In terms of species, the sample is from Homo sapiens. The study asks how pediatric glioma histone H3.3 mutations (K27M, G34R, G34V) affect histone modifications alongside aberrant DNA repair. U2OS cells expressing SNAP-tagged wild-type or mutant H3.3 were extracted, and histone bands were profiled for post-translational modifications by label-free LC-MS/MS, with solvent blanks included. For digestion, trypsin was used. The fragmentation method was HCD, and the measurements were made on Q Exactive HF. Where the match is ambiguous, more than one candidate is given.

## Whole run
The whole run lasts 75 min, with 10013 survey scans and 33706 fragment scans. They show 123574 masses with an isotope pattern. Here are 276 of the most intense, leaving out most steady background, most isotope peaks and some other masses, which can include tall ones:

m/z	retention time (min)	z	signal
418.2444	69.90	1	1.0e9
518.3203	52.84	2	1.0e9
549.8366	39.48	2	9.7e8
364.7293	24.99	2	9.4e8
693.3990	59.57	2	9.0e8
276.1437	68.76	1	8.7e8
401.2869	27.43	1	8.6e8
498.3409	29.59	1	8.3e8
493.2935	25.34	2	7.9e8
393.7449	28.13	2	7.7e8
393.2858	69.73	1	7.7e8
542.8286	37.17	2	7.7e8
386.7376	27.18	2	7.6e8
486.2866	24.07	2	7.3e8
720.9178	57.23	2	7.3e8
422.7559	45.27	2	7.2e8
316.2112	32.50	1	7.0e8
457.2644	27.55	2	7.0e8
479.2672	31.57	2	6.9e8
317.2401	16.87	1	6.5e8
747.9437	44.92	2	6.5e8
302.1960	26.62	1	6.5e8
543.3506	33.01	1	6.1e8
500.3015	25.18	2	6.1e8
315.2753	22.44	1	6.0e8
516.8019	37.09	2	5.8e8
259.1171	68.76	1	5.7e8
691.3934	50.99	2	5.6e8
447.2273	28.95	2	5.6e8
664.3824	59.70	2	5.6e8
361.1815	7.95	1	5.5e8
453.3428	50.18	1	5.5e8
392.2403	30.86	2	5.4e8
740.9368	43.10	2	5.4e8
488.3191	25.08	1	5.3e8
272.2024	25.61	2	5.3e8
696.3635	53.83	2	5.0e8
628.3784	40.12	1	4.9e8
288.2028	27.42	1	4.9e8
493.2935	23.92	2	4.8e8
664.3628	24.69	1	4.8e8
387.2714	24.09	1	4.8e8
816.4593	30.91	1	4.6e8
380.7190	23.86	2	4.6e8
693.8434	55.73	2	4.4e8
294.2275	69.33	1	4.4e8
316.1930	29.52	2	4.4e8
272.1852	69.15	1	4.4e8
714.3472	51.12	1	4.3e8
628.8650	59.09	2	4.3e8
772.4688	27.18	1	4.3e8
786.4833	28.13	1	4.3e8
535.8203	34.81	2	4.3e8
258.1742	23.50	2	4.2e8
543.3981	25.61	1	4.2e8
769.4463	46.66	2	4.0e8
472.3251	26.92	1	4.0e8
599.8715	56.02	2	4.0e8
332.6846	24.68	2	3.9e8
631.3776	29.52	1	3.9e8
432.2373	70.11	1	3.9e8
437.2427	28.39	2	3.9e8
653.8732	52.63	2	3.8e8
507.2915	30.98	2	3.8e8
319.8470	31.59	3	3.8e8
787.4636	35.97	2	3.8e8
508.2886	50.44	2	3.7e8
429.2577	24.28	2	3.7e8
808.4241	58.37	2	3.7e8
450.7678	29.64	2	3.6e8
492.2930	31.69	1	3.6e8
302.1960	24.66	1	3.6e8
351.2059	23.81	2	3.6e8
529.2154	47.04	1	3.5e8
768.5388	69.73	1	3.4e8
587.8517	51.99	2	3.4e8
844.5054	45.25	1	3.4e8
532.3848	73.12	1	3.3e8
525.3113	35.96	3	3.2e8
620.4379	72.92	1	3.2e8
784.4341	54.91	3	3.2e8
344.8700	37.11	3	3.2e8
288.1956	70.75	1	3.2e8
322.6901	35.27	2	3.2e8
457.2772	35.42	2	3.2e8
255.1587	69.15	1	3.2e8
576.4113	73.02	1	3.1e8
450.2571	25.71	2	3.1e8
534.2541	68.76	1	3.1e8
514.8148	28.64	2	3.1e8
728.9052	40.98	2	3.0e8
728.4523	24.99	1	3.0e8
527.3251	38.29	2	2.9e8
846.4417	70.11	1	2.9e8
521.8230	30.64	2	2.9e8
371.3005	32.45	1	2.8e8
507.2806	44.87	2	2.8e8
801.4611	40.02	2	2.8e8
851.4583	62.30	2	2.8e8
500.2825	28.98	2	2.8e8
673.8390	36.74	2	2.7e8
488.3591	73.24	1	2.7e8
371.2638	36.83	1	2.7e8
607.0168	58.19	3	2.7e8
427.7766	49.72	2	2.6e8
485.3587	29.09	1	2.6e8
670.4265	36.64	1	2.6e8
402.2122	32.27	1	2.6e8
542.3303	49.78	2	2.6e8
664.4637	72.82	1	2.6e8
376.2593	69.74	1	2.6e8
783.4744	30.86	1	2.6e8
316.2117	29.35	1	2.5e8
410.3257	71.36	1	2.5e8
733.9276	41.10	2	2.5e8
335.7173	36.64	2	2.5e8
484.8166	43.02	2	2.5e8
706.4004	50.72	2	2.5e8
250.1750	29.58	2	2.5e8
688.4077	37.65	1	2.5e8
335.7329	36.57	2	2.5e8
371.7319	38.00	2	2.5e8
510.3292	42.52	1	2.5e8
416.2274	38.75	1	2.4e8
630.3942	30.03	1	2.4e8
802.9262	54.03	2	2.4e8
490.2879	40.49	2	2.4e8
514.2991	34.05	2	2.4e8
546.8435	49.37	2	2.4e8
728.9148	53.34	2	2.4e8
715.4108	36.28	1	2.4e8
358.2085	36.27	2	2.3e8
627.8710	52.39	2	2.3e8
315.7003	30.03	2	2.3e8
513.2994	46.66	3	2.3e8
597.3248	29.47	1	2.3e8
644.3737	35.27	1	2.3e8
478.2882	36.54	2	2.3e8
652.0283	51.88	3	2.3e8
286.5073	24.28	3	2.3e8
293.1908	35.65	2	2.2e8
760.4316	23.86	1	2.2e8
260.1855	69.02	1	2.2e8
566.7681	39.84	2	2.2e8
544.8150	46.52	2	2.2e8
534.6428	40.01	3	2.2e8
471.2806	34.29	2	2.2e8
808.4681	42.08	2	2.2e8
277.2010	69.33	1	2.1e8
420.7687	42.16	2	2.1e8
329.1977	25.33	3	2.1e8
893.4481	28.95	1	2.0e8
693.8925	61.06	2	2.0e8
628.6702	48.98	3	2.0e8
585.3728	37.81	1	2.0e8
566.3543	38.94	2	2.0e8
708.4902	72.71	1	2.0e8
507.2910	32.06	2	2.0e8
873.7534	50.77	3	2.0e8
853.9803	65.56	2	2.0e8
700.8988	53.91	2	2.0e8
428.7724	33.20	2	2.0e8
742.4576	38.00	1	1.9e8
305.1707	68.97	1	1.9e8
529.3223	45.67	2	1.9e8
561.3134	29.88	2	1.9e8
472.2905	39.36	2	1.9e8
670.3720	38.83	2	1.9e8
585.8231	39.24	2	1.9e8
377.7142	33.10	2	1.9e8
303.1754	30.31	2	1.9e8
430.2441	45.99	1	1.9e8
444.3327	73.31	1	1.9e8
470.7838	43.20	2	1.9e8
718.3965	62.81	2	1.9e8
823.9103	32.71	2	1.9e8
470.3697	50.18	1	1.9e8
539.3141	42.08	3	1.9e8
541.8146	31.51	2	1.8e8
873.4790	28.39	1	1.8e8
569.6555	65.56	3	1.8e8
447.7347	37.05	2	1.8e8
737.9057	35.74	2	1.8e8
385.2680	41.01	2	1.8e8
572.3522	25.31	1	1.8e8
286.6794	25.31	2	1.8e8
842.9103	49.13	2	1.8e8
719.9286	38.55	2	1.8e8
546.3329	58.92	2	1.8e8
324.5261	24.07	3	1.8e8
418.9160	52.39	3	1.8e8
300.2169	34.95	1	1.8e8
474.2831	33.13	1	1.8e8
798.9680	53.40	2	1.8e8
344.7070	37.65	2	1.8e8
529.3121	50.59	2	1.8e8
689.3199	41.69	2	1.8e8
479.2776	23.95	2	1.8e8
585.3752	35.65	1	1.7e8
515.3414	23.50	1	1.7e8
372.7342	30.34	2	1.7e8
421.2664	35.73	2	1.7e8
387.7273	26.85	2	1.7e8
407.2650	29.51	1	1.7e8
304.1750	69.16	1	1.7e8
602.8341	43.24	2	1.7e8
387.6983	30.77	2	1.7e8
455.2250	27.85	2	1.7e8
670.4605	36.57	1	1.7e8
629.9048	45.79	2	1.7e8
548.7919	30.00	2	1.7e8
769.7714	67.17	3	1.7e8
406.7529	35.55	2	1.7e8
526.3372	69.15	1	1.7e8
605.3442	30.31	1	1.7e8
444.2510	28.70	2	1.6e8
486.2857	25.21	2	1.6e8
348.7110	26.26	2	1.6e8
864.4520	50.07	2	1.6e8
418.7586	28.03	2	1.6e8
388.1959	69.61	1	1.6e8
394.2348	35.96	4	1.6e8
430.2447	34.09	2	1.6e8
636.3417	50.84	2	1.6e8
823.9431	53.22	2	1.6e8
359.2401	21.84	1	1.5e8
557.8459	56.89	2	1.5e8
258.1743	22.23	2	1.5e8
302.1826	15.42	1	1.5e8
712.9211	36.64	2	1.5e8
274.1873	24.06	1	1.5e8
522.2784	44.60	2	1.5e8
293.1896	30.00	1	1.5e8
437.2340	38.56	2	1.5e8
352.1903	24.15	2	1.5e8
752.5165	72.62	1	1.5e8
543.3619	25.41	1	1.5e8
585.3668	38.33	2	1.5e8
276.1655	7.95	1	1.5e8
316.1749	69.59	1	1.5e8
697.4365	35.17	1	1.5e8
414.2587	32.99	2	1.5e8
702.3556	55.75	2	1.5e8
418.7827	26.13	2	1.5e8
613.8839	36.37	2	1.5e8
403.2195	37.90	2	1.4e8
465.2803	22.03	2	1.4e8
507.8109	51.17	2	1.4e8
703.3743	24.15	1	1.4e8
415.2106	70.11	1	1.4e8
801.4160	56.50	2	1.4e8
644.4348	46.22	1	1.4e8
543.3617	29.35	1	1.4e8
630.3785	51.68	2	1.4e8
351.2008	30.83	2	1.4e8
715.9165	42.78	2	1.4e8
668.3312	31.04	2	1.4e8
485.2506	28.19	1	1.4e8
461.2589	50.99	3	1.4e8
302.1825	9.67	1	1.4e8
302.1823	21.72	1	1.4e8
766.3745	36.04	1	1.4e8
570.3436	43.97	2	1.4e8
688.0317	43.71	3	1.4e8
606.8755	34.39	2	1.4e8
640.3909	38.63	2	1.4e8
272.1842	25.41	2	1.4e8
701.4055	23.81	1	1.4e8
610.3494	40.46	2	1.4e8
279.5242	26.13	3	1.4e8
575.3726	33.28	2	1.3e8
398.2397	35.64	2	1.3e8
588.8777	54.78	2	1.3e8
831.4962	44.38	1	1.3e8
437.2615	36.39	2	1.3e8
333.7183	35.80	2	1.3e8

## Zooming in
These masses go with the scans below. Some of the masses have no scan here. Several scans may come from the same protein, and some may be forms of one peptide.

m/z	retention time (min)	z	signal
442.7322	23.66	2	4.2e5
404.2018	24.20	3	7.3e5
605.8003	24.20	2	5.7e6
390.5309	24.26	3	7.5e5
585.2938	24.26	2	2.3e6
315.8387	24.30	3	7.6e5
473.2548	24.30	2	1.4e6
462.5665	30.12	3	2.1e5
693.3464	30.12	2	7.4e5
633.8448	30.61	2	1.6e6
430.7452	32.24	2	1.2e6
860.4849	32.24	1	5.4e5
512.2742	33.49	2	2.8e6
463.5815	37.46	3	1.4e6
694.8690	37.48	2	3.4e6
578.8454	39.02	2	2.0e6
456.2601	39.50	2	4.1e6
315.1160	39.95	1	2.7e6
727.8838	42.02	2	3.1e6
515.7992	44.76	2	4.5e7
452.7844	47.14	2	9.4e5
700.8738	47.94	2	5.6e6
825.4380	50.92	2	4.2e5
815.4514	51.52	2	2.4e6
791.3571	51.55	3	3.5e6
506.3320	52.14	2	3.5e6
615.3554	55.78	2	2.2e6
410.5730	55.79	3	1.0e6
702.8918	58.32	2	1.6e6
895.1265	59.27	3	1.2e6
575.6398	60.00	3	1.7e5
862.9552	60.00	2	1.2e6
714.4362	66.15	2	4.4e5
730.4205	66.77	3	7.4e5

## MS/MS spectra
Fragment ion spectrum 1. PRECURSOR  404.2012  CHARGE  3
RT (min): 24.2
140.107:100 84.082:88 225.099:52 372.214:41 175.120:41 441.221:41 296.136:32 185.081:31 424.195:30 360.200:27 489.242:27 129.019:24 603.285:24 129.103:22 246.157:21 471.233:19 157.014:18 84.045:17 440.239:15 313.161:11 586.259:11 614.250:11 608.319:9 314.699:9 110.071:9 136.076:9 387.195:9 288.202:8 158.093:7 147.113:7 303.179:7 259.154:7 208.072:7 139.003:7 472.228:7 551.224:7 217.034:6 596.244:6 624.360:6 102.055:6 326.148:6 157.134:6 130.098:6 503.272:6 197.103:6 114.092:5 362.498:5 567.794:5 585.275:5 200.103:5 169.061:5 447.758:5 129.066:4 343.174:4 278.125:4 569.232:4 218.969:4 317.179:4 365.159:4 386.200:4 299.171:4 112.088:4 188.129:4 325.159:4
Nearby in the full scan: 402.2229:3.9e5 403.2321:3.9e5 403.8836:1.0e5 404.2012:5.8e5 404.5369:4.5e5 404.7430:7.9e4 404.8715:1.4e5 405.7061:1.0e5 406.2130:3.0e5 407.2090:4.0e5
Fragment ions: 175.120 [y1], 246.157 [y2], 360.200 [y3], 489.242 [y4], 603.285 [y5], 225.099 [b2], 296.136 [b3], 424.195 [b4], 608.319 [b5], 158.093 [y1-NH3], 343.174 [y3-NH3], 471.233 [y4-H2O], 585.275 [y5-H2O], 586.259 [y5-NH3], 278.125 [b3-H2O], 197.103 [a2], 84.045 [imm. E-H2O], 102.055 [imm. E], 110.071 [imm. H], 112.088 [imm. R-NH3]
Candidate peptides:
1) SHAQK(prop)NENAR (90%)
Source protein: Myosin-9 (MYH9, P35579)

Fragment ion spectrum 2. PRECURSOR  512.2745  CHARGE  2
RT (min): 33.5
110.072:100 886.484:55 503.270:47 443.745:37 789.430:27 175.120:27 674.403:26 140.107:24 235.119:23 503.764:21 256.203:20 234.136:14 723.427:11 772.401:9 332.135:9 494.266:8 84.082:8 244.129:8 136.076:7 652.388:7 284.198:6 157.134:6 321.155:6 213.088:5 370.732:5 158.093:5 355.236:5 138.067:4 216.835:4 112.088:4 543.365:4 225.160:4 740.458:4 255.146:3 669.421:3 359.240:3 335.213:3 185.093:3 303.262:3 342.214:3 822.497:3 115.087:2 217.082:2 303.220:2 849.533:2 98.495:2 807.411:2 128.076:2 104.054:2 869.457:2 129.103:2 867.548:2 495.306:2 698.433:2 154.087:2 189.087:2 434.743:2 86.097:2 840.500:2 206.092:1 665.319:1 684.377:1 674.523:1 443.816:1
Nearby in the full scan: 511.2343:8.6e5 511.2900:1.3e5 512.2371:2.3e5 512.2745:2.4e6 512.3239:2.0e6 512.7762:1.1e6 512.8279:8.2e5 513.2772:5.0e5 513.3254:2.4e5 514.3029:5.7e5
Fragment ions: 175.120 [y1], 359.240 [y2], 543.365 [y3], 674.403 [y4], 789.430 [y5], 886.484 [y6], 443.745 [y6++], 235.119 [b2], 158.093 [y1-NH3], 342.214 [y2-NH3], 772.401 [y5-NH3], 869.457 [y6-NH3], 434.743 [y6-H2O++], 332.135 [b3-H2O], 503.270 [precursor-H2O++], 503.764 [precursor-NH3++], 185.093 [PD-CO internal], 213.088 [PD internal], 104.054 [imm. M], 110.072 [imm. H], 112.088 [imm. R-NH3]
Candidate peptides:
1) HPDMK(prop)K(prop)R (90%)
Source protein: T-complex protein 1 subunit zeta (CCT6A, P40227) (or a close relative)

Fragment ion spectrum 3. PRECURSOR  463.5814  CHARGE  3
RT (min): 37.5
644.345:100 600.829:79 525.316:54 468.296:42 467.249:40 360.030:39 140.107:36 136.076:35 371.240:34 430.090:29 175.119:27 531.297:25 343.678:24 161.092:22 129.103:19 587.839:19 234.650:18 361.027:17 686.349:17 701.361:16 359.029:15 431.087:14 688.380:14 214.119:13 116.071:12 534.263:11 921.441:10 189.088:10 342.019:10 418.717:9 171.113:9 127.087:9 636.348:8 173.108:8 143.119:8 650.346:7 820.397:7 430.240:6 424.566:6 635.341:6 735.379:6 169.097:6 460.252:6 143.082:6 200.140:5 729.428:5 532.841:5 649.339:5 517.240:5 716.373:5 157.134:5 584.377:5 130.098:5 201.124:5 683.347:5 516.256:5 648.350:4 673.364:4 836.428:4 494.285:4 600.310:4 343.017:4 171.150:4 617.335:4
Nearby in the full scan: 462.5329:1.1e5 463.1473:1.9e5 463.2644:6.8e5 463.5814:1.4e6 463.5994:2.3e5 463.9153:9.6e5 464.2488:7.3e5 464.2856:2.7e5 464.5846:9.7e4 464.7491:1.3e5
Fragment ions: 175.119 [y1], 371.240 [y3], 468.296 [y4], 234.650 [y4++], 525.316 [y5], 688.380 [y6], 600.829 [y10++], 644.345 [y11++], 189.088 [b2], 517.240 [b5], 701.361 [b6], 921.441 [b8], 635.341 [y11-H2O++], 683.347 [b6-H2O], 161.092 [a2], 673.364 [a6], 136.076 [imm. Y]
Candidate peptides:
1) TSGRDK(prop)YGPPVR (90%)
Source protein: Serine/arginine-rich splicing factor 6 (SRSF6, Q13247)

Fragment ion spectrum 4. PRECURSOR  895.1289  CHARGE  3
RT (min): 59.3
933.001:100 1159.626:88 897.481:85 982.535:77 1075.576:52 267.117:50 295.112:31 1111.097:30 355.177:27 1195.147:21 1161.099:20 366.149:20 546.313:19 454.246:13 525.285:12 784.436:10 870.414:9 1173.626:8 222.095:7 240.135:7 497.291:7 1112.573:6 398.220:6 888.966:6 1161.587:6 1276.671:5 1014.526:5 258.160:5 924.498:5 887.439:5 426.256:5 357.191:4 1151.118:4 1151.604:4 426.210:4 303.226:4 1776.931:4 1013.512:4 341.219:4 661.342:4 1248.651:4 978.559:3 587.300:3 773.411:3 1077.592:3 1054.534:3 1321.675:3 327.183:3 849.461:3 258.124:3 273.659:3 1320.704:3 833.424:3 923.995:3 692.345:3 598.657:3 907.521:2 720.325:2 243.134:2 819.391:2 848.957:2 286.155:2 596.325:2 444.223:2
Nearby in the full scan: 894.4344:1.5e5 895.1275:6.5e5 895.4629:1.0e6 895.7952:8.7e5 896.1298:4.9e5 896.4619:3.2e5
Fragment ions: 546.313 [y4], 273.659 [y4++], 661.342 [y5], 887.439 [y7], 444.223 [y7++], 784.436 [y12++], 848.957 [y13++], 897.481 [y14++], 933.001 [y15++], 982.535 [y16++], 1075.576 [y17++], 1111.097 [y18++], 1159.626 [y19++], 1195.147 [y20++], 1276.671 [y21++], 295.112 [b2], 366.149 [b3], 720.325 [b6], 819.391 [b7], 870.414 [y7-NH3], 1054.534 [y8-NH3], 1776.931 [y14-NH3], 888.966 [y14-NH3++], 923.995 [y15-H2O++], 924.498 [y15-NH3++], 1151.118 [y19-NH3++], 267.117 [a2], 240.135 [APA internal], 258.124 [AW internal], 258.160 [WV-CO internal], 286.155 [WV internal], 355.177 [PAW internal], 357.191 [AWV internal], 454.246 [PAWV internal], 525.285 [PAWVA internal], 849.461 [y13++ isotope]
Candidate peptides:
1) MYAPAWVAPEALQK(prop)K(prop)PEDTNRR (80%)
Source protein: Scaffold protein ILK (ILK, Q13418), if the peptide is right

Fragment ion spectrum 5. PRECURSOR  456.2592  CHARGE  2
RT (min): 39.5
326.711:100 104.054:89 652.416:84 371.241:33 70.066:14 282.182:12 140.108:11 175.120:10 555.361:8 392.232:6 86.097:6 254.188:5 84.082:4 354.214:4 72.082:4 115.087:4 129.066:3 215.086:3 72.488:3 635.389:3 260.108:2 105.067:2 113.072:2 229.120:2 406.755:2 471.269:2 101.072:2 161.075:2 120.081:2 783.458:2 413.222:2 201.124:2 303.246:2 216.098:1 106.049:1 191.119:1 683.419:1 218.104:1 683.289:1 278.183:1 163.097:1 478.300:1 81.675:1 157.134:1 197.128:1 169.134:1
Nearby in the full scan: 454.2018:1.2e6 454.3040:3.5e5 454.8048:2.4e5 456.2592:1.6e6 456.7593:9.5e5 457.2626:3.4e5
Fragment ions: 175.120 [y1], 371.241 [y3], 555.361 [y4], 278.183 [y4++], 652.416 [y5], 326.711 [y5++], 783.458 [y6], 392.232 [y6++], 129.066 [b2], 260.108 [b3], 354.214 [y3-NH3], 635.389 [y5-NH3], 101.072 [a2], 169.134 [PV-CO internal], 197.128 [PV internal], 254.188 [PK(prop)-CO internal], 282.182 [PK(prop) internal], 413.222 [MPK(prop) internal], 478.300 [PK(prop)PV internal], 70.066 [imm. P], 72.082 [imm. V], 104.054 [imm. M]
Candidate peptides:
1) AGMPK(prop)PVR (90%)
Source protein: Actin-related protein 10 (ACTR10, Q9NZ32)

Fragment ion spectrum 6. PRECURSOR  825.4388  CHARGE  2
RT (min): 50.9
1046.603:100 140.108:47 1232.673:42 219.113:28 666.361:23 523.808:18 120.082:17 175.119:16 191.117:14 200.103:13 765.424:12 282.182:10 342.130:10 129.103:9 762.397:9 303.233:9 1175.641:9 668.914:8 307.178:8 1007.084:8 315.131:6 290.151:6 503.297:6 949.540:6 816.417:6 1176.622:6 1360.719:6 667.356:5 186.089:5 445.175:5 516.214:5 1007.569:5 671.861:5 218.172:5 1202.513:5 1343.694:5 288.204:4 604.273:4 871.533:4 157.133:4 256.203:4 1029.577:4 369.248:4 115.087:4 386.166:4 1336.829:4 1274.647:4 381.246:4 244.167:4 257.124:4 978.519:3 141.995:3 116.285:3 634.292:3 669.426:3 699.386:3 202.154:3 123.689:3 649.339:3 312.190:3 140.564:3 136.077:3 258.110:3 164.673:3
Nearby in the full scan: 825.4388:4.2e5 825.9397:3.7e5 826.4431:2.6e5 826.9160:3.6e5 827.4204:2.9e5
Fragment ions: 175.119 [y1], 288.204 [y2], 503.297 [y4], 666.361 [y5], 765.424 [y6], 949.540 [y7], 1046.603 [y8], 523.808 [y8++], 1175.641 [y9], 1232.673 [y10], 1360.719 [y11], 219.113 [b2], 290.151 [b3], 604.273 [b6], 649.339 [y5-NH3], 1029.577 [y8-NH3], 1343.694 [y11-NH3], 671.861 [y11-H2O++], 191.117 [a2], 816.417 [precursor-H2O++], 186.089 [QG internal], 200.103 [AQ internal], 257.124 [AQG internal], 282.182 [PK(prop) internal], 315.131 [QGE internal], 386.166 [AQGE internal], 120.082 [imm. F], 136.077 [imm. Y]
Candidate peptides:
1) FAAQGEPK(prop)VYNTLR (90%)
Source protein: Mitochondrial thiamine pyrophosphate carrier (SLC25A19, Q9HC21)

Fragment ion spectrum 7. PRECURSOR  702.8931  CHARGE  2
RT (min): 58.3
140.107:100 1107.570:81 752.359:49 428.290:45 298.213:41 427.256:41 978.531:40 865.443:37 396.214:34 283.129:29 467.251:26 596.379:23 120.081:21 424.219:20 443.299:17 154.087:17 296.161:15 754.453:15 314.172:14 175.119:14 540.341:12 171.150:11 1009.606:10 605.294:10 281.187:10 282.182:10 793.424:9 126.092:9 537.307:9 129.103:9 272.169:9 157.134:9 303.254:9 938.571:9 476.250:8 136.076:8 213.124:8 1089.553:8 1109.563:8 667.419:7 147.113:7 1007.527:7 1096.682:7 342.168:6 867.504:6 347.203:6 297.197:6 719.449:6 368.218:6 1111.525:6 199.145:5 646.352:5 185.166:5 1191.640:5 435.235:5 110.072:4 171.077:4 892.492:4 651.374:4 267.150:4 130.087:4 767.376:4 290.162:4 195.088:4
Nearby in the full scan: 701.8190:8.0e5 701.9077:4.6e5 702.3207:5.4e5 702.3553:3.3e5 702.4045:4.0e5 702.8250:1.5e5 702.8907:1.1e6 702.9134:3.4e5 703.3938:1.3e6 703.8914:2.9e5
Fragment ions: 175.119 [y1], 347.203 [y3], 476.250 [y4], 605.294 [y5], 752.359 [y6], 865.443 [y7], 978.531 [y8], 1107.570 [y9], 646.352 [y10++], 298.213 [b2], 427.256 [b3], 540.341 [b4], 424.219 [y7-H2O++], 1089.553 [y9-H2O], 281.187 [b2-NH3], 296.161 [K(prop)E-H2O internal], 314.172 [K(prop)E internal], 120.081 [imm. F]
Candidate peptides:
1) LK(prop)ELIFEETAR (90%)
Source protein: Mitogen-activated protein kinase 1 (MAPK1, P28482)

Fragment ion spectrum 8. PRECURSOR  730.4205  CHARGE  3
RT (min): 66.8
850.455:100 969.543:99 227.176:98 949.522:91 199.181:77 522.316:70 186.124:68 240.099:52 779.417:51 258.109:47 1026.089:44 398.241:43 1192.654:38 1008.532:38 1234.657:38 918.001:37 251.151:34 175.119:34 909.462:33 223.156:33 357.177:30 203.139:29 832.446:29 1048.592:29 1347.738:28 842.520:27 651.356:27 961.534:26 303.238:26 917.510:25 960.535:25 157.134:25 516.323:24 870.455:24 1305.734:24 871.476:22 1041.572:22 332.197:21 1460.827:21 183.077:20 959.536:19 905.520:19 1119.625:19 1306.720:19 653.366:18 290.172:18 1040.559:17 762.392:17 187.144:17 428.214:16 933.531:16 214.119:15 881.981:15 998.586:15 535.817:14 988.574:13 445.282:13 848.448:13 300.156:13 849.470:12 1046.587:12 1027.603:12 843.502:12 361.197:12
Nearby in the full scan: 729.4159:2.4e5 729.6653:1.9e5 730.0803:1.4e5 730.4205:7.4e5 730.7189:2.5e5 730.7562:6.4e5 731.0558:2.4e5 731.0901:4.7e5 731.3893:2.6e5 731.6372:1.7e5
Fragment ions: 175.119 [y1], 522.316 [y4], 651.356 [y5], 779.417 [y6], 850.455 [y7], 949.522 [y8], 1048.592 [y9], 1119.625 [y10], 1234.657 [y11], 1347.738 [y12], 1460.827 [y13], 988.574 [y16++], 214.119 [b2], 398.241 [b3], 842.520 [b6], 535.817 [b8++], 762.392 [y6-NH3], 832.446 [y7-H2O], 186.124 [a2], 300.156 [LDA internal], 428.214 [VAQE internal], 445.282 [FK(prop)I internal], 516.323 [K(prop)FK(prop) internal]
Candidate peptides:
1) NVK(prop)FK(prop)ILDAVVAQEPLHR (90%)
Source protein: 116 kDa U5 small nuclear ribonucleoprotein component (EFTUD2, Q15029)

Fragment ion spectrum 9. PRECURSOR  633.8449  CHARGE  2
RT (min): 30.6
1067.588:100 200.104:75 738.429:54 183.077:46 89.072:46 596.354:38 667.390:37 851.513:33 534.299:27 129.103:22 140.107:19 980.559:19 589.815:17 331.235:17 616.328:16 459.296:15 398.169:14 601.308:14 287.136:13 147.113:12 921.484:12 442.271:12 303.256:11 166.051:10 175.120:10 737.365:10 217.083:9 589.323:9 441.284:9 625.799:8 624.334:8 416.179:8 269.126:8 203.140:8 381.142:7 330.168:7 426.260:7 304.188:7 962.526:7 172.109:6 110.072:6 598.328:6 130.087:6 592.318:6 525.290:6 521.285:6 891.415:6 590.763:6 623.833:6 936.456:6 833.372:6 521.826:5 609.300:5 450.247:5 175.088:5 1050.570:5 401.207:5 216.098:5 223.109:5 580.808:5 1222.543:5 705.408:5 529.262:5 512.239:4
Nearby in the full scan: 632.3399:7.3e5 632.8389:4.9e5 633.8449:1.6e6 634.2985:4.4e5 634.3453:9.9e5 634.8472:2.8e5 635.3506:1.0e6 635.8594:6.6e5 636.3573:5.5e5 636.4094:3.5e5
Fragment ions: 147.113 [y1], 331.235 [y2], 459.296 [y3], 596.354 [y4], 667.390 [y5], 738.429 [y6], 851.513 [y7], 426.260 [y7++], 980.559 [y8], 1067.588 [y9], 534.299 [y9++], 598.328 [y10++], 200.104 [b2], 287.136 [b3], 416.179 [b4], 529.262 [b5], 936.456 [b9], 129.103 [y1-H2O], 130.087 [y1-NH3], 441.284 [y3-H2O], 442.271 [y3-NH3], 1050.570 [y9-NH3], 525.290 [y9-H2O++], 589.323 [y10-H2O++], 589.815 [y10-NH3++], 183.077 [b2-NH3], 269.126 [b3-H2O], 398.169 [b4-H2O], 512.239 [b5-NH3], 172.109 [a2], 216.098 [QS internal], 217.083 [SE internal], 330.168 [SEL internal], 401.207 [SELA internal], 450.247 [HQK(prop) internal], 521.285 [AHQK(prop) internal], 110.072 [imm. H]
Candidate peptides:
1) AQSELAAHQK(prop)K (90%)
Source protein: Proteasome subunit alpha type-1 (PSMA1, P25786)

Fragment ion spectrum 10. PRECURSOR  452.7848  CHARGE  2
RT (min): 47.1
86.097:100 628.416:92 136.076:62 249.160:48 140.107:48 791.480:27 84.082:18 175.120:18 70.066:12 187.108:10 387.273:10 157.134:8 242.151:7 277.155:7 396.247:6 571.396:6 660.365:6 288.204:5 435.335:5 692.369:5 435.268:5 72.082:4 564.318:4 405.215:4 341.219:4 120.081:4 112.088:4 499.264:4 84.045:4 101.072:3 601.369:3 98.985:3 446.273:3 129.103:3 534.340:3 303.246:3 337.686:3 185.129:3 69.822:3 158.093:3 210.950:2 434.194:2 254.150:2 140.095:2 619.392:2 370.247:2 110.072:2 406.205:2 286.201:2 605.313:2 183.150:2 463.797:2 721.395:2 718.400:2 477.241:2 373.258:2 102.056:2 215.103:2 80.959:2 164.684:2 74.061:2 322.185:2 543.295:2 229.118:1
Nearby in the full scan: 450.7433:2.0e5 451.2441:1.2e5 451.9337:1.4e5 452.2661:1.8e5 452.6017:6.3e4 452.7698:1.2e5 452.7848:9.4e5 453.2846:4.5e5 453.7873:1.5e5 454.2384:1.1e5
Fragment ions: 175.120 [y1], 288.204 [y2], 387.273 [y3], 571.396 [y4], 286.201 [y4++], 628.416 [y5], 791.480 [y6], 396.247 [y6++], 277.155 [b2], 158.093 [y1-NH3], 370.247 [y3-NH3], 249.160 [a2], 242.151 [GK(prop) internal], 341.219 [GK(prop)V internal], 405.215 [YGK(prop) internal], 72.082 [imm. V], 86.097 [imm. L/I], 112.088 [imm. R-NH3], 136.076 [imm. Y]
Candidate peptides:
1) LYGK(prop)VLR (90%)
Source protein: Polypyrimidine tract-binding protein 3 (PTBP3, O95758)

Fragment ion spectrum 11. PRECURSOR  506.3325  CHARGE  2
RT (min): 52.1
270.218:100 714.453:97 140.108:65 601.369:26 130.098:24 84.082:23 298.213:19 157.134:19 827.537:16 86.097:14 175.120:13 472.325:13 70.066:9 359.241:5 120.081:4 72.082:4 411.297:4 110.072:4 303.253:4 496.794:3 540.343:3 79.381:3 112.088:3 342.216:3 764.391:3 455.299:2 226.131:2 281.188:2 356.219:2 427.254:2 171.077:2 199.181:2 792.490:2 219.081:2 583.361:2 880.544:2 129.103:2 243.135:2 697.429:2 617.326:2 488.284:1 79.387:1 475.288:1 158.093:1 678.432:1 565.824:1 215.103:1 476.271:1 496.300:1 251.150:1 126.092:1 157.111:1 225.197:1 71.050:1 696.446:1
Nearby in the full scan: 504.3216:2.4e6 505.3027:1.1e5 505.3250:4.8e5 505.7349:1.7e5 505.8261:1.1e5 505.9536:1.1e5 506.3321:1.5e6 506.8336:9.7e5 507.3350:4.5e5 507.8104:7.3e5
Fragment ions: 175.120 [y1], 359.241 [y2], 472.325 [y3], 601.369 [y4], 714.453 [y5], 827.537 [y6], 298.213 [b2], 411.297 [b3], 540.343 [b4], 157.111 [y1-H2O], 158.093 [y1-NH3], 342.216 [y2-NH3], 455.299 [y3-NH3], 583.361 [y4-H2O], 696.446 [y5-H2O], 697.429 [y5-NH3], 281.188 [b2-NH3], 157.134 [a1], 270.218 [a2], 243.135 [IE internal], 356.219 [IIE internal], 427.254 [ELK(prop) internal], 86.097 [imm. L/I], 112.088 [imm. R-NH3]
Candidate peptides:
1) K(prop)IIELK(prop)R (85%)
Source protein: T-complex protein 1 subunit zeta (CCT6A, P40227)

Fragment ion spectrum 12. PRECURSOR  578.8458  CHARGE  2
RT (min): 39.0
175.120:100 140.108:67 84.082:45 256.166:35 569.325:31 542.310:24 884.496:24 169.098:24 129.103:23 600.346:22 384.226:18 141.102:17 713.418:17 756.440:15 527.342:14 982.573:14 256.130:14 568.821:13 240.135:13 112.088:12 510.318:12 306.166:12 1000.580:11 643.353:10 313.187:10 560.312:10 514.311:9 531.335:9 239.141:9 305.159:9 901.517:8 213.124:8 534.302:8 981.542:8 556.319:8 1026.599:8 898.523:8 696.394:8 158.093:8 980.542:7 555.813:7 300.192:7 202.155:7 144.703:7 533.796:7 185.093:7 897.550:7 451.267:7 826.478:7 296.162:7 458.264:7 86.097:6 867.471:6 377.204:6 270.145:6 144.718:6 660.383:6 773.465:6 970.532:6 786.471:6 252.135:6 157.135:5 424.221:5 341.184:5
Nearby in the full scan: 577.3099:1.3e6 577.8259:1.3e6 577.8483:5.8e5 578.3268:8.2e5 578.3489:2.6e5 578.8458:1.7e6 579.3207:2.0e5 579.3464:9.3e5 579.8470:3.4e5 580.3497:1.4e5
Fragment ions: 175.120 [y1], 531.335 [y4], 660.383 [y5], 773.465 [y6], 901.517 [y7], 451.267 [y7++], 256.166 [b2], 384.226 [b3], 826.478 [b7], 982.573 [b8], 158.093 [y1-NH3], 514.311 [y4-NH3], 643.353 [y5-NH3], 756.440 [y6-NH3], 884.496 [y7-NH3], 239.141 [b2-NH3], 86.097 [imm. L/I], 112.088 [imm. R-NH3]
Candidate peptides:
1) AK(prop)QLESLRR (90%)
Source protein: Mini-chromosome maintenance complex-binding protein (MCMBP, Q9BTE3)

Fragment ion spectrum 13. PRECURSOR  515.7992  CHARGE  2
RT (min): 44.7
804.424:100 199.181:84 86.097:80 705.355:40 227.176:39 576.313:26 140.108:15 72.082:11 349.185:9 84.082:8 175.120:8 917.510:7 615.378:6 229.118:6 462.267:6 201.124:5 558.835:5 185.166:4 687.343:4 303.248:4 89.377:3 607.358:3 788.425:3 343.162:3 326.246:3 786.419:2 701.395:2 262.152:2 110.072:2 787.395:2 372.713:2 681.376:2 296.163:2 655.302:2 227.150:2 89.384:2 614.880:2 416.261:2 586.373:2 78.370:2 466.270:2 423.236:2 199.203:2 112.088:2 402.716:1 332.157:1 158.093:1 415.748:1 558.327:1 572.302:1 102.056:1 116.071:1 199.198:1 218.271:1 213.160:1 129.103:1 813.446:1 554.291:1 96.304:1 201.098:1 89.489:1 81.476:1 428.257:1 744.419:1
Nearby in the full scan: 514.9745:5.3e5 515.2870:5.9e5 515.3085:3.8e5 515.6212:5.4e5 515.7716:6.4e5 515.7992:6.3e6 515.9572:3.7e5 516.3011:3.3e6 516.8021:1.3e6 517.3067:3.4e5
Fragment ions: 175.120 [y1], 262.152 [y2], 349.185 [y3], 462.267 [y4], 576.313 [y5], 705.355 [y6], 804.424 [y7], 402.716 [y7++], 917.510 [y8], 227.176 [b2], 326.246 [b3], 158.093 [y1-NH3], 332.157 [y3-NH3], 687.343 [y6-H2O], 786.419 [y7-H2O], 787.395 [y7-NH3], 199.181 [a2], 185.166 [IV-CO internal], 201.124 [LS internal], 213.160 [IV internal], 229.118 [VE internal], 343.162 [VEN internal], 72.082 [imm. V], 86.097 [imm. L/I], 102.056 [imm. E], 112.088 [imm. R-NH3]
Candidate peptides:
1) LIVENLSSR (99%)
Source protein: Serine/arginine-rich splicing factor 6 (SRSF6, Q13247) (or a close relative)

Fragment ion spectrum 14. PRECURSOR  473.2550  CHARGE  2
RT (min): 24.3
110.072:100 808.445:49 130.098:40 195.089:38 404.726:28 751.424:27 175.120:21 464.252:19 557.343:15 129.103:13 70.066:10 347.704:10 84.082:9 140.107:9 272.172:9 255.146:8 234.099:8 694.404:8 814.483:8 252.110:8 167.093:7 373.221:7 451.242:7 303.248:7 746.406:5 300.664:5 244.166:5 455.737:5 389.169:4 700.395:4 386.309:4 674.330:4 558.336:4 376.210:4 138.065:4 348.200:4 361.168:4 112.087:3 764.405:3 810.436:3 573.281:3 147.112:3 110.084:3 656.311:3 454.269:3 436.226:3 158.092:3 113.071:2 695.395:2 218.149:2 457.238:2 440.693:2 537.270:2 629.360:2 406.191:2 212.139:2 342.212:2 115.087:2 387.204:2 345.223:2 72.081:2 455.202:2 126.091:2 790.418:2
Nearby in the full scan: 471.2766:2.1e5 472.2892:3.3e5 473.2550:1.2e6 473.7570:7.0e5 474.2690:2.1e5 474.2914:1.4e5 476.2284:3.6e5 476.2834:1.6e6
Fragment ions: 175.120 [y1], 272.172 [y2], 373.221 [y3], 557.343 [y4], 694.404 [y5], 347.704 [y5++], 751.424 [y6], 808.445 [y7], 404.726 [y7++], 195.089 [b2], 252.110 [b3], 389.169 [b4], 158.092 [y1-NH3], 255.146 [y2-NH3], 234.099 [b3-H2O], 167.093 [a2], 464.252 [precursor-H2O++], 70.066 [imm. P], 110.072 [imm. H], 112.087 [imm. R-NH3]
Candidate peptides:
1) HGGHK(prop)TPR (90%)
Source protein: 5'-AMP-activated protein kinase subunit beta-1 (PRKAB1, Q9Y478)

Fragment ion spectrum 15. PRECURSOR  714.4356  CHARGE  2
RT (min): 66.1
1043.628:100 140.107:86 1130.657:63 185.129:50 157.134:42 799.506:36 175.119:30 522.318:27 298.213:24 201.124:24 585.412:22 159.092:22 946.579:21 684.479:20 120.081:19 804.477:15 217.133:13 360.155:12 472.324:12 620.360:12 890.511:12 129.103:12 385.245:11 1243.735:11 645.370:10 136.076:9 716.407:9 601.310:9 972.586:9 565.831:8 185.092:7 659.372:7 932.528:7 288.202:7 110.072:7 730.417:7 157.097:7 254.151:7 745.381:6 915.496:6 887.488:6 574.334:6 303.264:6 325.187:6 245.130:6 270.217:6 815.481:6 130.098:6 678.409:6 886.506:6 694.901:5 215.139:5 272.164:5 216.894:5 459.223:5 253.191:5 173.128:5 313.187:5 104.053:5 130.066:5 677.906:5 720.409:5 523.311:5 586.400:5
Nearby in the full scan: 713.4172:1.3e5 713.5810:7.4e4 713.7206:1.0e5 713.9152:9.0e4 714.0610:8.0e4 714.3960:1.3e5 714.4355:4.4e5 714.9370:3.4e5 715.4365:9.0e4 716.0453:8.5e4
Fragment ions: 175.119 [y1], 288.202 [y2], 472.324 [y3], 585.412 [y4], 684.479 [y5], 799.506 [y6], 946.579 [y7], 1043.628 [y8], 522.318 [y8++], 1130.657 [y9], 565.831 [y9++], 1243.735 [y10], 185.129 [b2], 298.213 [b3], 385.245 [b4], 157.134 [a2], 270.217 [a3], 157.097 [SP-CO internal], 173.128 [IS-CO internal], 185.092 [SP internal], 201.124 [IS internal], 217.133 [PF-CO internal], 245.130 [PF internal], 360.155 [PFD internal], 459.223 [PFDV internal], 120.081 [imm. F]
Candidate peptides:
1) ALISPFDVIK(prop)IR (90%)
Source protein: Mitochondrial thiamine pyrophosphate carrier (SLC25A19, Q9HC21)

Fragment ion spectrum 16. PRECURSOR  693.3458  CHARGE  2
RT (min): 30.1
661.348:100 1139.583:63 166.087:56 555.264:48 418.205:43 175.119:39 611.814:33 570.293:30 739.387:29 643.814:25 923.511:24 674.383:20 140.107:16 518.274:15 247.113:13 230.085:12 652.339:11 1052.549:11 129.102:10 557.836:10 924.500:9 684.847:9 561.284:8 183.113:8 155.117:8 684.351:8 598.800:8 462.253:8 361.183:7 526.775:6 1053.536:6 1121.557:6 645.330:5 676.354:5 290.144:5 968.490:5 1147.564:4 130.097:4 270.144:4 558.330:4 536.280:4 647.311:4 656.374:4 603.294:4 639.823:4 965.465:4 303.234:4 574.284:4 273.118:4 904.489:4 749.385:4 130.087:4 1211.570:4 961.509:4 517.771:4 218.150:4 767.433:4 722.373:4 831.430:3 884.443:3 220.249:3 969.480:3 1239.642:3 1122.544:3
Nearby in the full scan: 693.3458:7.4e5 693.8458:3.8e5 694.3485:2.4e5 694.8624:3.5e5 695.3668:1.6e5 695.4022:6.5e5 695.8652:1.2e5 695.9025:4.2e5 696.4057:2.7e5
Fragment ions: 175.119 [y1], 290.144 [y2], 361.183 [y3], 418.205 [y4], 555.264 [y5], 739.387 [y6], 923.511 [y7], 462.253 [y7++], 1052.549 [y8], 526.775 [y8++], 1139.583 [y9], 570.293 [y9++], 643.814 [y10++], 247.113 [b2], 647.311 [b5], 831.430 [b6], 968.490 [b7], 1211.570 [b10], 273.118 [y2-NH3], 517.771 [y8-H2O++], 1121.557 [y9-H2O], 1122.544 [y9-NH3], 561.284 [y9-H2O++], 611.814 [y10-CH4SO++], 183.113 [b2-CH4SO], 270.144 [b3-CH4SO], 767.433 [b6-CH4SO], 904.489 [b7-CH4SO], 961.509 [b8-CH4SO], 661.348 [precursor-CH4SO++], 684.351 [precursor-H2O++], 684.847 [precursor-H2O++ isotope]
Candidate peptides:
1) VM(ox)SEK(prop)K(prop)HGADR (90%)
Source protein: Protein phosphatase 1A (PPM1A, P35813)

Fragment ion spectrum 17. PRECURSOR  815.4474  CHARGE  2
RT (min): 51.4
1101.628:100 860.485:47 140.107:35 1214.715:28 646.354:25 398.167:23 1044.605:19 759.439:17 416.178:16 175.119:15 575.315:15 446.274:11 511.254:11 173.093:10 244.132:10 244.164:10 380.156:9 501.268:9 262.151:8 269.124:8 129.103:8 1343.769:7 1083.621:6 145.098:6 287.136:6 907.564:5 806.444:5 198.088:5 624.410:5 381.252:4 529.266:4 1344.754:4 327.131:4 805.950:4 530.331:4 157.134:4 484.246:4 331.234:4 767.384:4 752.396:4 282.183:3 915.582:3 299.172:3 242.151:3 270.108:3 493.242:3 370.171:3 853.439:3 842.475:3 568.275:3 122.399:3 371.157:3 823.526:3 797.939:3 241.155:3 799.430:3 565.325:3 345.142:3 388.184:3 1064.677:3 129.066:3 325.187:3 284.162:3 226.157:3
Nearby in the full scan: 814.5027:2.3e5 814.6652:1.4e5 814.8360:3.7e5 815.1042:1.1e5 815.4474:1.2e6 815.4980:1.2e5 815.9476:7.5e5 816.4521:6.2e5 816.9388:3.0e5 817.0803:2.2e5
Fragment ions: 175.119 [y1], 262.151 [y2], 446.274 [y3], 575.315 [y4], 646.354 [y5], 759.439 [y6], 860.485 [y7], 1044.605 [y8], 1101.628 [y9], 1214.715 [y10], 129.066 [b2], 287.136 [b4], 416.178 [b5], 529.266 [b6], 842.475 [y7-H2O], 1083.621 [y9-H2O], 269.124 [b4-H2O], 398.167 [b5-H2O], 511.254 [b6-H2O], 568.275 [b7-H2O], 752.396 [b8-H2O], 853.439 [b9-H2O], 388.184 [a5], 501.268 [a6], 806.444 [precursor-H2O++], 242.151 [GK(prop) internal], 345.142 [GGTE internal]
Candidate peptides:
1) AGGTEIGK(prop)TLAEK(prop)SR (90%)
Source protein: Zinc finger Ran-binding domain-containing protein 2 (ZRANB2, O95218)

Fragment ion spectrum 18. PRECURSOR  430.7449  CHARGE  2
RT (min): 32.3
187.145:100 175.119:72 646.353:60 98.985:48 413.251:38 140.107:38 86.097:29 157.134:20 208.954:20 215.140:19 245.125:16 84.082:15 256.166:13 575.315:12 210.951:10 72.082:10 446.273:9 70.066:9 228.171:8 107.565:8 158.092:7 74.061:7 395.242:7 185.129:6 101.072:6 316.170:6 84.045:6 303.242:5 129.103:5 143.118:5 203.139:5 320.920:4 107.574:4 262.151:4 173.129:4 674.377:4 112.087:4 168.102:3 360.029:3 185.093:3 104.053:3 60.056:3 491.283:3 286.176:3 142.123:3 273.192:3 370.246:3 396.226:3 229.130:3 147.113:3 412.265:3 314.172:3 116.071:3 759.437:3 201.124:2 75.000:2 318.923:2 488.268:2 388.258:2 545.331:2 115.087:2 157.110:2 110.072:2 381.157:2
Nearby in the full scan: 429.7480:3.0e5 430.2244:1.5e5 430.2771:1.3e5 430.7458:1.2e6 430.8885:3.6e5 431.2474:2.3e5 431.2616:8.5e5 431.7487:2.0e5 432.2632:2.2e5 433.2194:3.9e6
Against scan 17, the neutral mass is about 769.41 Da lighter. Shared peaks include scan 17's y1, y2, y3, y4, y5 and y6.
Fragment ions: 175.119 [y1], 262.151 [y2], 446.273 [y3], 575.315 [y4], 646.353 [y5], 759.437 [y6], 215.140 [b2], 286.176 [b3], 157.110 [y1-H2O], 158.092 [y1-NH3], 245.125 [y2-NH3], 74.061 [a1], 187.145 [a2], 157.134 [LA-CO internal], 185.129 [LA internal], 314.172 [EK(prop) internal], 84.045 [imm. E-H2O], 86.097 [imm. L/I], 112.087 [imm. R-NH3]
Candidate peptides:
1) TLAEK(prop)SR (90%)
Source protein: Zinc finger Ran-binding domain-containing protein 2 (ZRANB2, O95218)

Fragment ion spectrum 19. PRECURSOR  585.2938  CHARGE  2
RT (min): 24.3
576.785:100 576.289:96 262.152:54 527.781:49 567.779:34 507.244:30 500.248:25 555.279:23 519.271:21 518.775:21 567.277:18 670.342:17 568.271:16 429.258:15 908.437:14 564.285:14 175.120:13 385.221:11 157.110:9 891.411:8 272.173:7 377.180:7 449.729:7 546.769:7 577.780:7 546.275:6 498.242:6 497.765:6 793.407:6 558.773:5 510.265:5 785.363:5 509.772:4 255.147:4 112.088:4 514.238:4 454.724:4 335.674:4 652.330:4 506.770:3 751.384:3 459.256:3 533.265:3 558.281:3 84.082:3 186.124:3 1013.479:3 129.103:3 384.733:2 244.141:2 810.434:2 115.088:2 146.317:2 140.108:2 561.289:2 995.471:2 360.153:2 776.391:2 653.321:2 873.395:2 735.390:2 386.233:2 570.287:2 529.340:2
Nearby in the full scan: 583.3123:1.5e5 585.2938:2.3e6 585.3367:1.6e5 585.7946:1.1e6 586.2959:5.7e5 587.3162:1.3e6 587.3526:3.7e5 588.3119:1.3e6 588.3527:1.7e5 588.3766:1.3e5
Fragment ions: 175.120 [y1], 262.152 [y2], 377.180 [y3], 670.342 [y5], 335.674 [y5++], 785.363 [y6], 527.781 [y8++], 385.221 [b3], 500.248 [b4], 793.407 [b6], 908.437 [b7], 454.724 [b7++], 995.471 [b8], 498.242 [b8++], 157.110 [y1-H2O], 244.141 [y2-H2O], 360.153 [y3-NH3], 652.330 [y5-H2O], 518.775 [y8-H2O++], 519.271 [y8-NH3++], 776.391 [b6-NH3], 891.411 [b7-NH3], 576.289 [precursor-H2O++], 576.785 [precursor-NH3++], 112.088 [imm. R-NH3]
Candidate peptides:
1) DLRDHRDSR (98%)
Source protein: Nuclear receptor coactivator 5 (NCOA5, Q9HCD5)

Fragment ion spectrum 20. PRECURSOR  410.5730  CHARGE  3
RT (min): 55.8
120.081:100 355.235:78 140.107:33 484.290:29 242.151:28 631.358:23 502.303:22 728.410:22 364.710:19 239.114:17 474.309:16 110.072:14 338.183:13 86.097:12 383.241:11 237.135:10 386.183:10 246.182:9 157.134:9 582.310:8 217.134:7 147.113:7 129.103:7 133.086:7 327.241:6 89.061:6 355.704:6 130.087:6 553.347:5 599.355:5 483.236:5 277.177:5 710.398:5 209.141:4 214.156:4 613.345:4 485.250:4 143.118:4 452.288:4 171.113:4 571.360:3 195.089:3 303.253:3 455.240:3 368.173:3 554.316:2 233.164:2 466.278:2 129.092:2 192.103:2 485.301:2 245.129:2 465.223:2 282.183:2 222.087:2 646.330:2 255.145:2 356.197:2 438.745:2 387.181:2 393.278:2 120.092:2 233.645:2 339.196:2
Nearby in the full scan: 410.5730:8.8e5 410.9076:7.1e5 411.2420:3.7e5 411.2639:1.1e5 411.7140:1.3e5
Fragment ions: 147.113 [y1], 246.182 [y2], 383.241 [y3], 484.290 [y4], 631.358 [y5], 728.410 [y6], 364.710 [y6++], 242.151 [b2], 355.235 [b3], 502.303 [b4], 599.355 [b5], 129.103 [y1-H2O], 130.087 [y1-NH3], 466.278 [y4-H2O], 233.645 [y4-H2O++], 613.345 [y5-H2O], 710.398 [y6-H2O], 355.704 [y6-H2O++], 356.197 [y6-NH3++], 157.134 [a1], 214.156 [a2], 327.241 [a3], 474.309 [a4], 571.360 [a5], 143.118 [GL-CO internal], 171.113 [GL internal], 209.141 [HV-CO internal], 217.134 [FP-CO internal], 237.135 [HV internal], 239.114 [TH internal], 245.129 [FP internal], 338.183 [THV internal], 368.173 [FTH-H2O internal], 386.183 [FTH internal], 483.236 [PFTH internal], 485.250 [FTHV internal], 86.097 [imm. L/I], 110.072 [imm. H], 120.081 [imm. F]
Candidate peptides:
1) K(prop)GLFPFTHVK (85%)
Source protein: Crk-like protein (CRKL, P46109)

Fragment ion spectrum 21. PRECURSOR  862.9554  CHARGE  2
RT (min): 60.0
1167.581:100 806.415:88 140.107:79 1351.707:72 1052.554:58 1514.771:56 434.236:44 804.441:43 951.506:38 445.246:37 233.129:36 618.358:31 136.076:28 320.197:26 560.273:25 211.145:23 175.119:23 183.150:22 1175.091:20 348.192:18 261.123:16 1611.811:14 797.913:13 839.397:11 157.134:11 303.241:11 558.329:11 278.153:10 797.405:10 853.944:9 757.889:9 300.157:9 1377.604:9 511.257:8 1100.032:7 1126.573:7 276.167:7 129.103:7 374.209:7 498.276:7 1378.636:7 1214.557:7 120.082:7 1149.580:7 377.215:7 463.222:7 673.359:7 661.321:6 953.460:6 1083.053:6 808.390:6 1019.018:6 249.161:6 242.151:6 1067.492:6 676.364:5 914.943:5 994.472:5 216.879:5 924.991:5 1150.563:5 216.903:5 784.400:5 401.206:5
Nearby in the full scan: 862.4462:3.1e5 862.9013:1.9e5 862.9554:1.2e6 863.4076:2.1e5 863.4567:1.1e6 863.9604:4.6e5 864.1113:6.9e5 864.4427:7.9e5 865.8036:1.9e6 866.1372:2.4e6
Fragment ions: 175.119 [y1], 276.167 [y2], 377.215 [y3], 434.236 [y4], 618.358 [y5], 804.441 [y6], 951.506 [y7], 1052.554 [y8], 1167.581 [y9], 1351.707 [y10], 676.364 [y10++], 1514.771 [y11], 757.889 [y11++], 1611.811 [y12], 806.415 [y12++], 211.145 [b2], 374.209 [b3], 558.329 [b4], 673.359 [b5], 1149.580 [y9-H2O], 1150.563 [y9-NH3], 797.405 [y12-H2O++], 183.150 [a2], 853.944 [precursor-H2O++], 233.129 [PY-CO internal], 242.151 [K(prop)G internal], 261.123 [PY internal], 300.157 [K(prop)D internal], 320.197 [YK(prop)-CO internal], 348.192 [YK(prop) internal], 401.206 [K(prop)DT internal], 445.246 [PYK(prop) internal], 463.222 [YK(prop)D internal], 560.273 [PYK(prop)D internal], 661.321 [PYK(prop)DT internal], 808.390 [PYK(prop)DTF internal], 120.082 [imm. F], 136.076 [imm. Y], 797.913 [y12-H2O++ isotope]
Candidate peptides:
1) IPYK(prop)DTFWK(prop)GTTR (90%)
Source protein: Scaffold protein ILK (ILK, Q13418)

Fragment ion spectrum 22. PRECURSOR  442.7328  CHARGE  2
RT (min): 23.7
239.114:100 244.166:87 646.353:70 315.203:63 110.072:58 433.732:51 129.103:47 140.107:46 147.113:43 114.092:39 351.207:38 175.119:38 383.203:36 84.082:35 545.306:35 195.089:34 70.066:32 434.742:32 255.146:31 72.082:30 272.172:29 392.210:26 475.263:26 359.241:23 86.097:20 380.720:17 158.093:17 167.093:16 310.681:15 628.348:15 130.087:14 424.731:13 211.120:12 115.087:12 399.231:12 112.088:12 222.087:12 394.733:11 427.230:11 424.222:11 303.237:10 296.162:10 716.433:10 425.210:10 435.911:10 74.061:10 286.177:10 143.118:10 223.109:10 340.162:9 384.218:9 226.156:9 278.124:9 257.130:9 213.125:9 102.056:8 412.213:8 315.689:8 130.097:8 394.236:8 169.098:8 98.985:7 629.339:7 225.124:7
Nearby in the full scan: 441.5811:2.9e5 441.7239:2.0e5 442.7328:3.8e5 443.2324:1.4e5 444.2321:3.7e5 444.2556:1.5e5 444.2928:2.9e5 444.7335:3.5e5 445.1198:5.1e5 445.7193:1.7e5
Fragment ions: 175.119 [y1], 359.241 [y2], 545.306 [y4], 646.353 [y5], 392.210 [y6++], 239.114 [b2], 340.162 [b3], 158.093 [y1-NH3], 628.348 [y5-H2O], 383.203 [y6-H2O++], 74.061 [a1], 211.120 [a2], 433.732 [precursor-H2O++], 102.056 [imm. E], 110.072 [imm. H], 112.088 [imm. R-NH3]
Candidate peptides:
1) THTGEK(prop)R (90%)
Source protein: Transcription factor Sp4 (SP4, Q02446) (or a close relative)

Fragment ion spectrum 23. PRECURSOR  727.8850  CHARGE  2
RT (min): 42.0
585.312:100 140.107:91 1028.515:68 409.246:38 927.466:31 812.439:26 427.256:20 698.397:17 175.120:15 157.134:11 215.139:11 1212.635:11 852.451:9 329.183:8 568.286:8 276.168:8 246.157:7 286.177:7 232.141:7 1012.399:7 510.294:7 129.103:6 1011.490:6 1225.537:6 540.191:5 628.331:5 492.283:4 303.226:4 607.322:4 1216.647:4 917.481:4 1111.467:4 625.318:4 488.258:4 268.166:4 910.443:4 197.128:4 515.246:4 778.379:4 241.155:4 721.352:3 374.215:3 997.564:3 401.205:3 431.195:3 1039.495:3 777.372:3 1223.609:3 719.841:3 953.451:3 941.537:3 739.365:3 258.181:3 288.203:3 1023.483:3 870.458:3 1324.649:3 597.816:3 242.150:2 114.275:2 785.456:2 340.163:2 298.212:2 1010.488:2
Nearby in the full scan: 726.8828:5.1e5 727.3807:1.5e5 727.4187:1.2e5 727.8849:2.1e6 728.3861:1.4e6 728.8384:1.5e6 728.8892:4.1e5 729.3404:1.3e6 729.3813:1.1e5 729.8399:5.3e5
Fragment ions: 175.120 [y1], 246.157 [y2], 374.215 [y3], 488.258 [y4], 585.312 [y5], 698.397 [y6], 812.439 [y7], 927.466 [y8], 1028.515 [y9], 1212.635 [y10], 427.256 [b3], 870.458 [b7], 568.286 [y5-NH3], 910.443 [y8-NH3], 1011.490 [y9-NH3], 597.816 [y10-H2O++], 409.246 [b3-H2O], 510.294 [b4-H2O], 625.318 [b5-H2O], 739.365 [b6-H2O], 852.451 [b7-H2O], 215.139 [a2], 258.181 [K(prop)T-CO internal], 268.166 [K(prop)T-H2O internal], 286.177 [K(prop)T internal], 298.212 [LK(prop) internal], 340.163 [PNQ internal], 401.205 [K(prop)TD internal], 515.246 [K(prop)TDN internal]
Candidate peptides:
1) ELK(prop)TDNLPNQAR (90%)
Source protein: Polypyrimidine tract-binding protein 3 (PTBP3, O95758)

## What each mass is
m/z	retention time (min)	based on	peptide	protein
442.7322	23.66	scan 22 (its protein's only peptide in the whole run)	THTGEK(prop)R	SP4 (or a close relative) (rests on one peptide)
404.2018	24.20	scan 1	SHAQK(prop)NENAR	MYH9
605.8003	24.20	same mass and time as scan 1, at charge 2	SHAQK(prop)NENAR	MYH9
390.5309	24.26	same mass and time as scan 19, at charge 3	DLRDHRDSR	NCOA5
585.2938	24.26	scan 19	DLRDHRDSR	NCOA5
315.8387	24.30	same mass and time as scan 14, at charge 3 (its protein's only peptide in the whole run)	HGGHK(prop)TPR	PRKAB1 (rests on one peptide)
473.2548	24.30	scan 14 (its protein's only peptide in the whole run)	HGGHK(prop)TPR	PRKAB1 (rests on one peptide)
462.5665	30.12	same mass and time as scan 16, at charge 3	VM(ox)SEK(prop)K(prop)HGADR	PPM1A
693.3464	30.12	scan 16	VM(ox)SEK(prop)K(prop)HGADR	PPM1A
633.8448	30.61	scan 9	AQSELAAHQK(prop)K	PSMA1
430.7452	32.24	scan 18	TLAEK(prop)SR	ZRANB2
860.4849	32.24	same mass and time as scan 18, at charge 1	TLAEK(prop)SR	ZRANB2
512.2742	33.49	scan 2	HPDMK(prop)K(prop)R	CCT6A (or a close relative)
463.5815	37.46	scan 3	TSGRDK(prop)YGPPVR	SRSF6
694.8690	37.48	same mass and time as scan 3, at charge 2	TSGRDK(prop)YGPPVR	SRSF6
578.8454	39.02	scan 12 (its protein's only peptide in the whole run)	AK(prop)QLESLRR	MCMBP (rests on one peptide)
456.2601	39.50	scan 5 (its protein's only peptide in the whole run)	AGMPK(prop)PVR	ACTR10 (rests on one peptide)
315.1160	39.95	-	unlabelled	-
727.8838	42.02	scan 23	ELK(prop)TDNLPNQAR	PTBP3
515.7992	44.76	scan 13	LIVENLSSR	SRSF6 (or a close relative)
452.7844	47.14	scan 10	LYGK(prop)VLR	PTBP3
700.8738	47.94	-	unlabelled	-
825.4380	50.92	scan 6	FAAQGEPK(prop)VYNTLR	SLC25A19
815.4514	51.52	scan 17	AGGTEIGK(prop)TLAEK(prop)SR	ZRANB2
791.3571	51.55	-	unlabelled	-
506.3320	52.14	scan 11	K(prop)IIELK(prop)R	CCT6A
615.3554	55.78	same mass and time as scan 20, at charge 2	K(prop)GLFPFTHVK	CRKL
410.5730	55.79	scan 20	K(prop)GLFPFTHVK	CRKL
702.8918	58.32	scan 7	LK(prop)ELIFEETAR	MAPK1
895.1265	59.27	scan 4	MYAPAWVAPEALQK(prop)K(prop)PEDTNRR (uncertain)	ILK, if the peptide is right
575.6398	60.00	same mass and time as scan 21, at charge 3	IPYK(prop)DTFWK(prop)GTTR	ILK
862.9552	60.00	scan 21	IPYK(prop)DTFWK(prop)GTTR	ILK
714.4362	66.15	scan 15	ALISPFDVIK(prop)IR	SLC25A19
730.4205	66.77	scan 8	NVK(prop)FK(prop)ILDAVVAQEPLHR	EFTUD2

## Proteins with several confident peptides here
- Scans 2 and 11: 2 peptides of T-complex protein 1 subunit zeta (CCT6A, P40227). These scans cover residues 218-224 and 273-279 of its 531 residues. 1 of the peptides could also come from a close relative.
- Scans 3 and 13: 2 peptides of Serine/arginine-rich splicing factor 6 (SRSF6, Q13247). These scans cover residues 96-107 and 112-120 of its 344 residues. 1 of the peptides could also come from a close relative.
- Scans 6 and 15: 2 peptides of Mitochondrial thiamine pyrophosphate carrier (SLC25A19, Q9HC21). These scans cover residues 31-42 and 146-159 of its 320 residues.
- Scans 10 and 23: 2 peptides of Polypyrimidine tract-binding protein 3 (PTBP3, O95758). These scans cover residues 135-146 and 420-426 of its 552 residues.
- Scans 17 and 18: 2 peptides of Zinc finger Ran-binding domain-containing protein 2 (ZRANB2, O95218). These scans cover residues 47-61 of its 330 residues.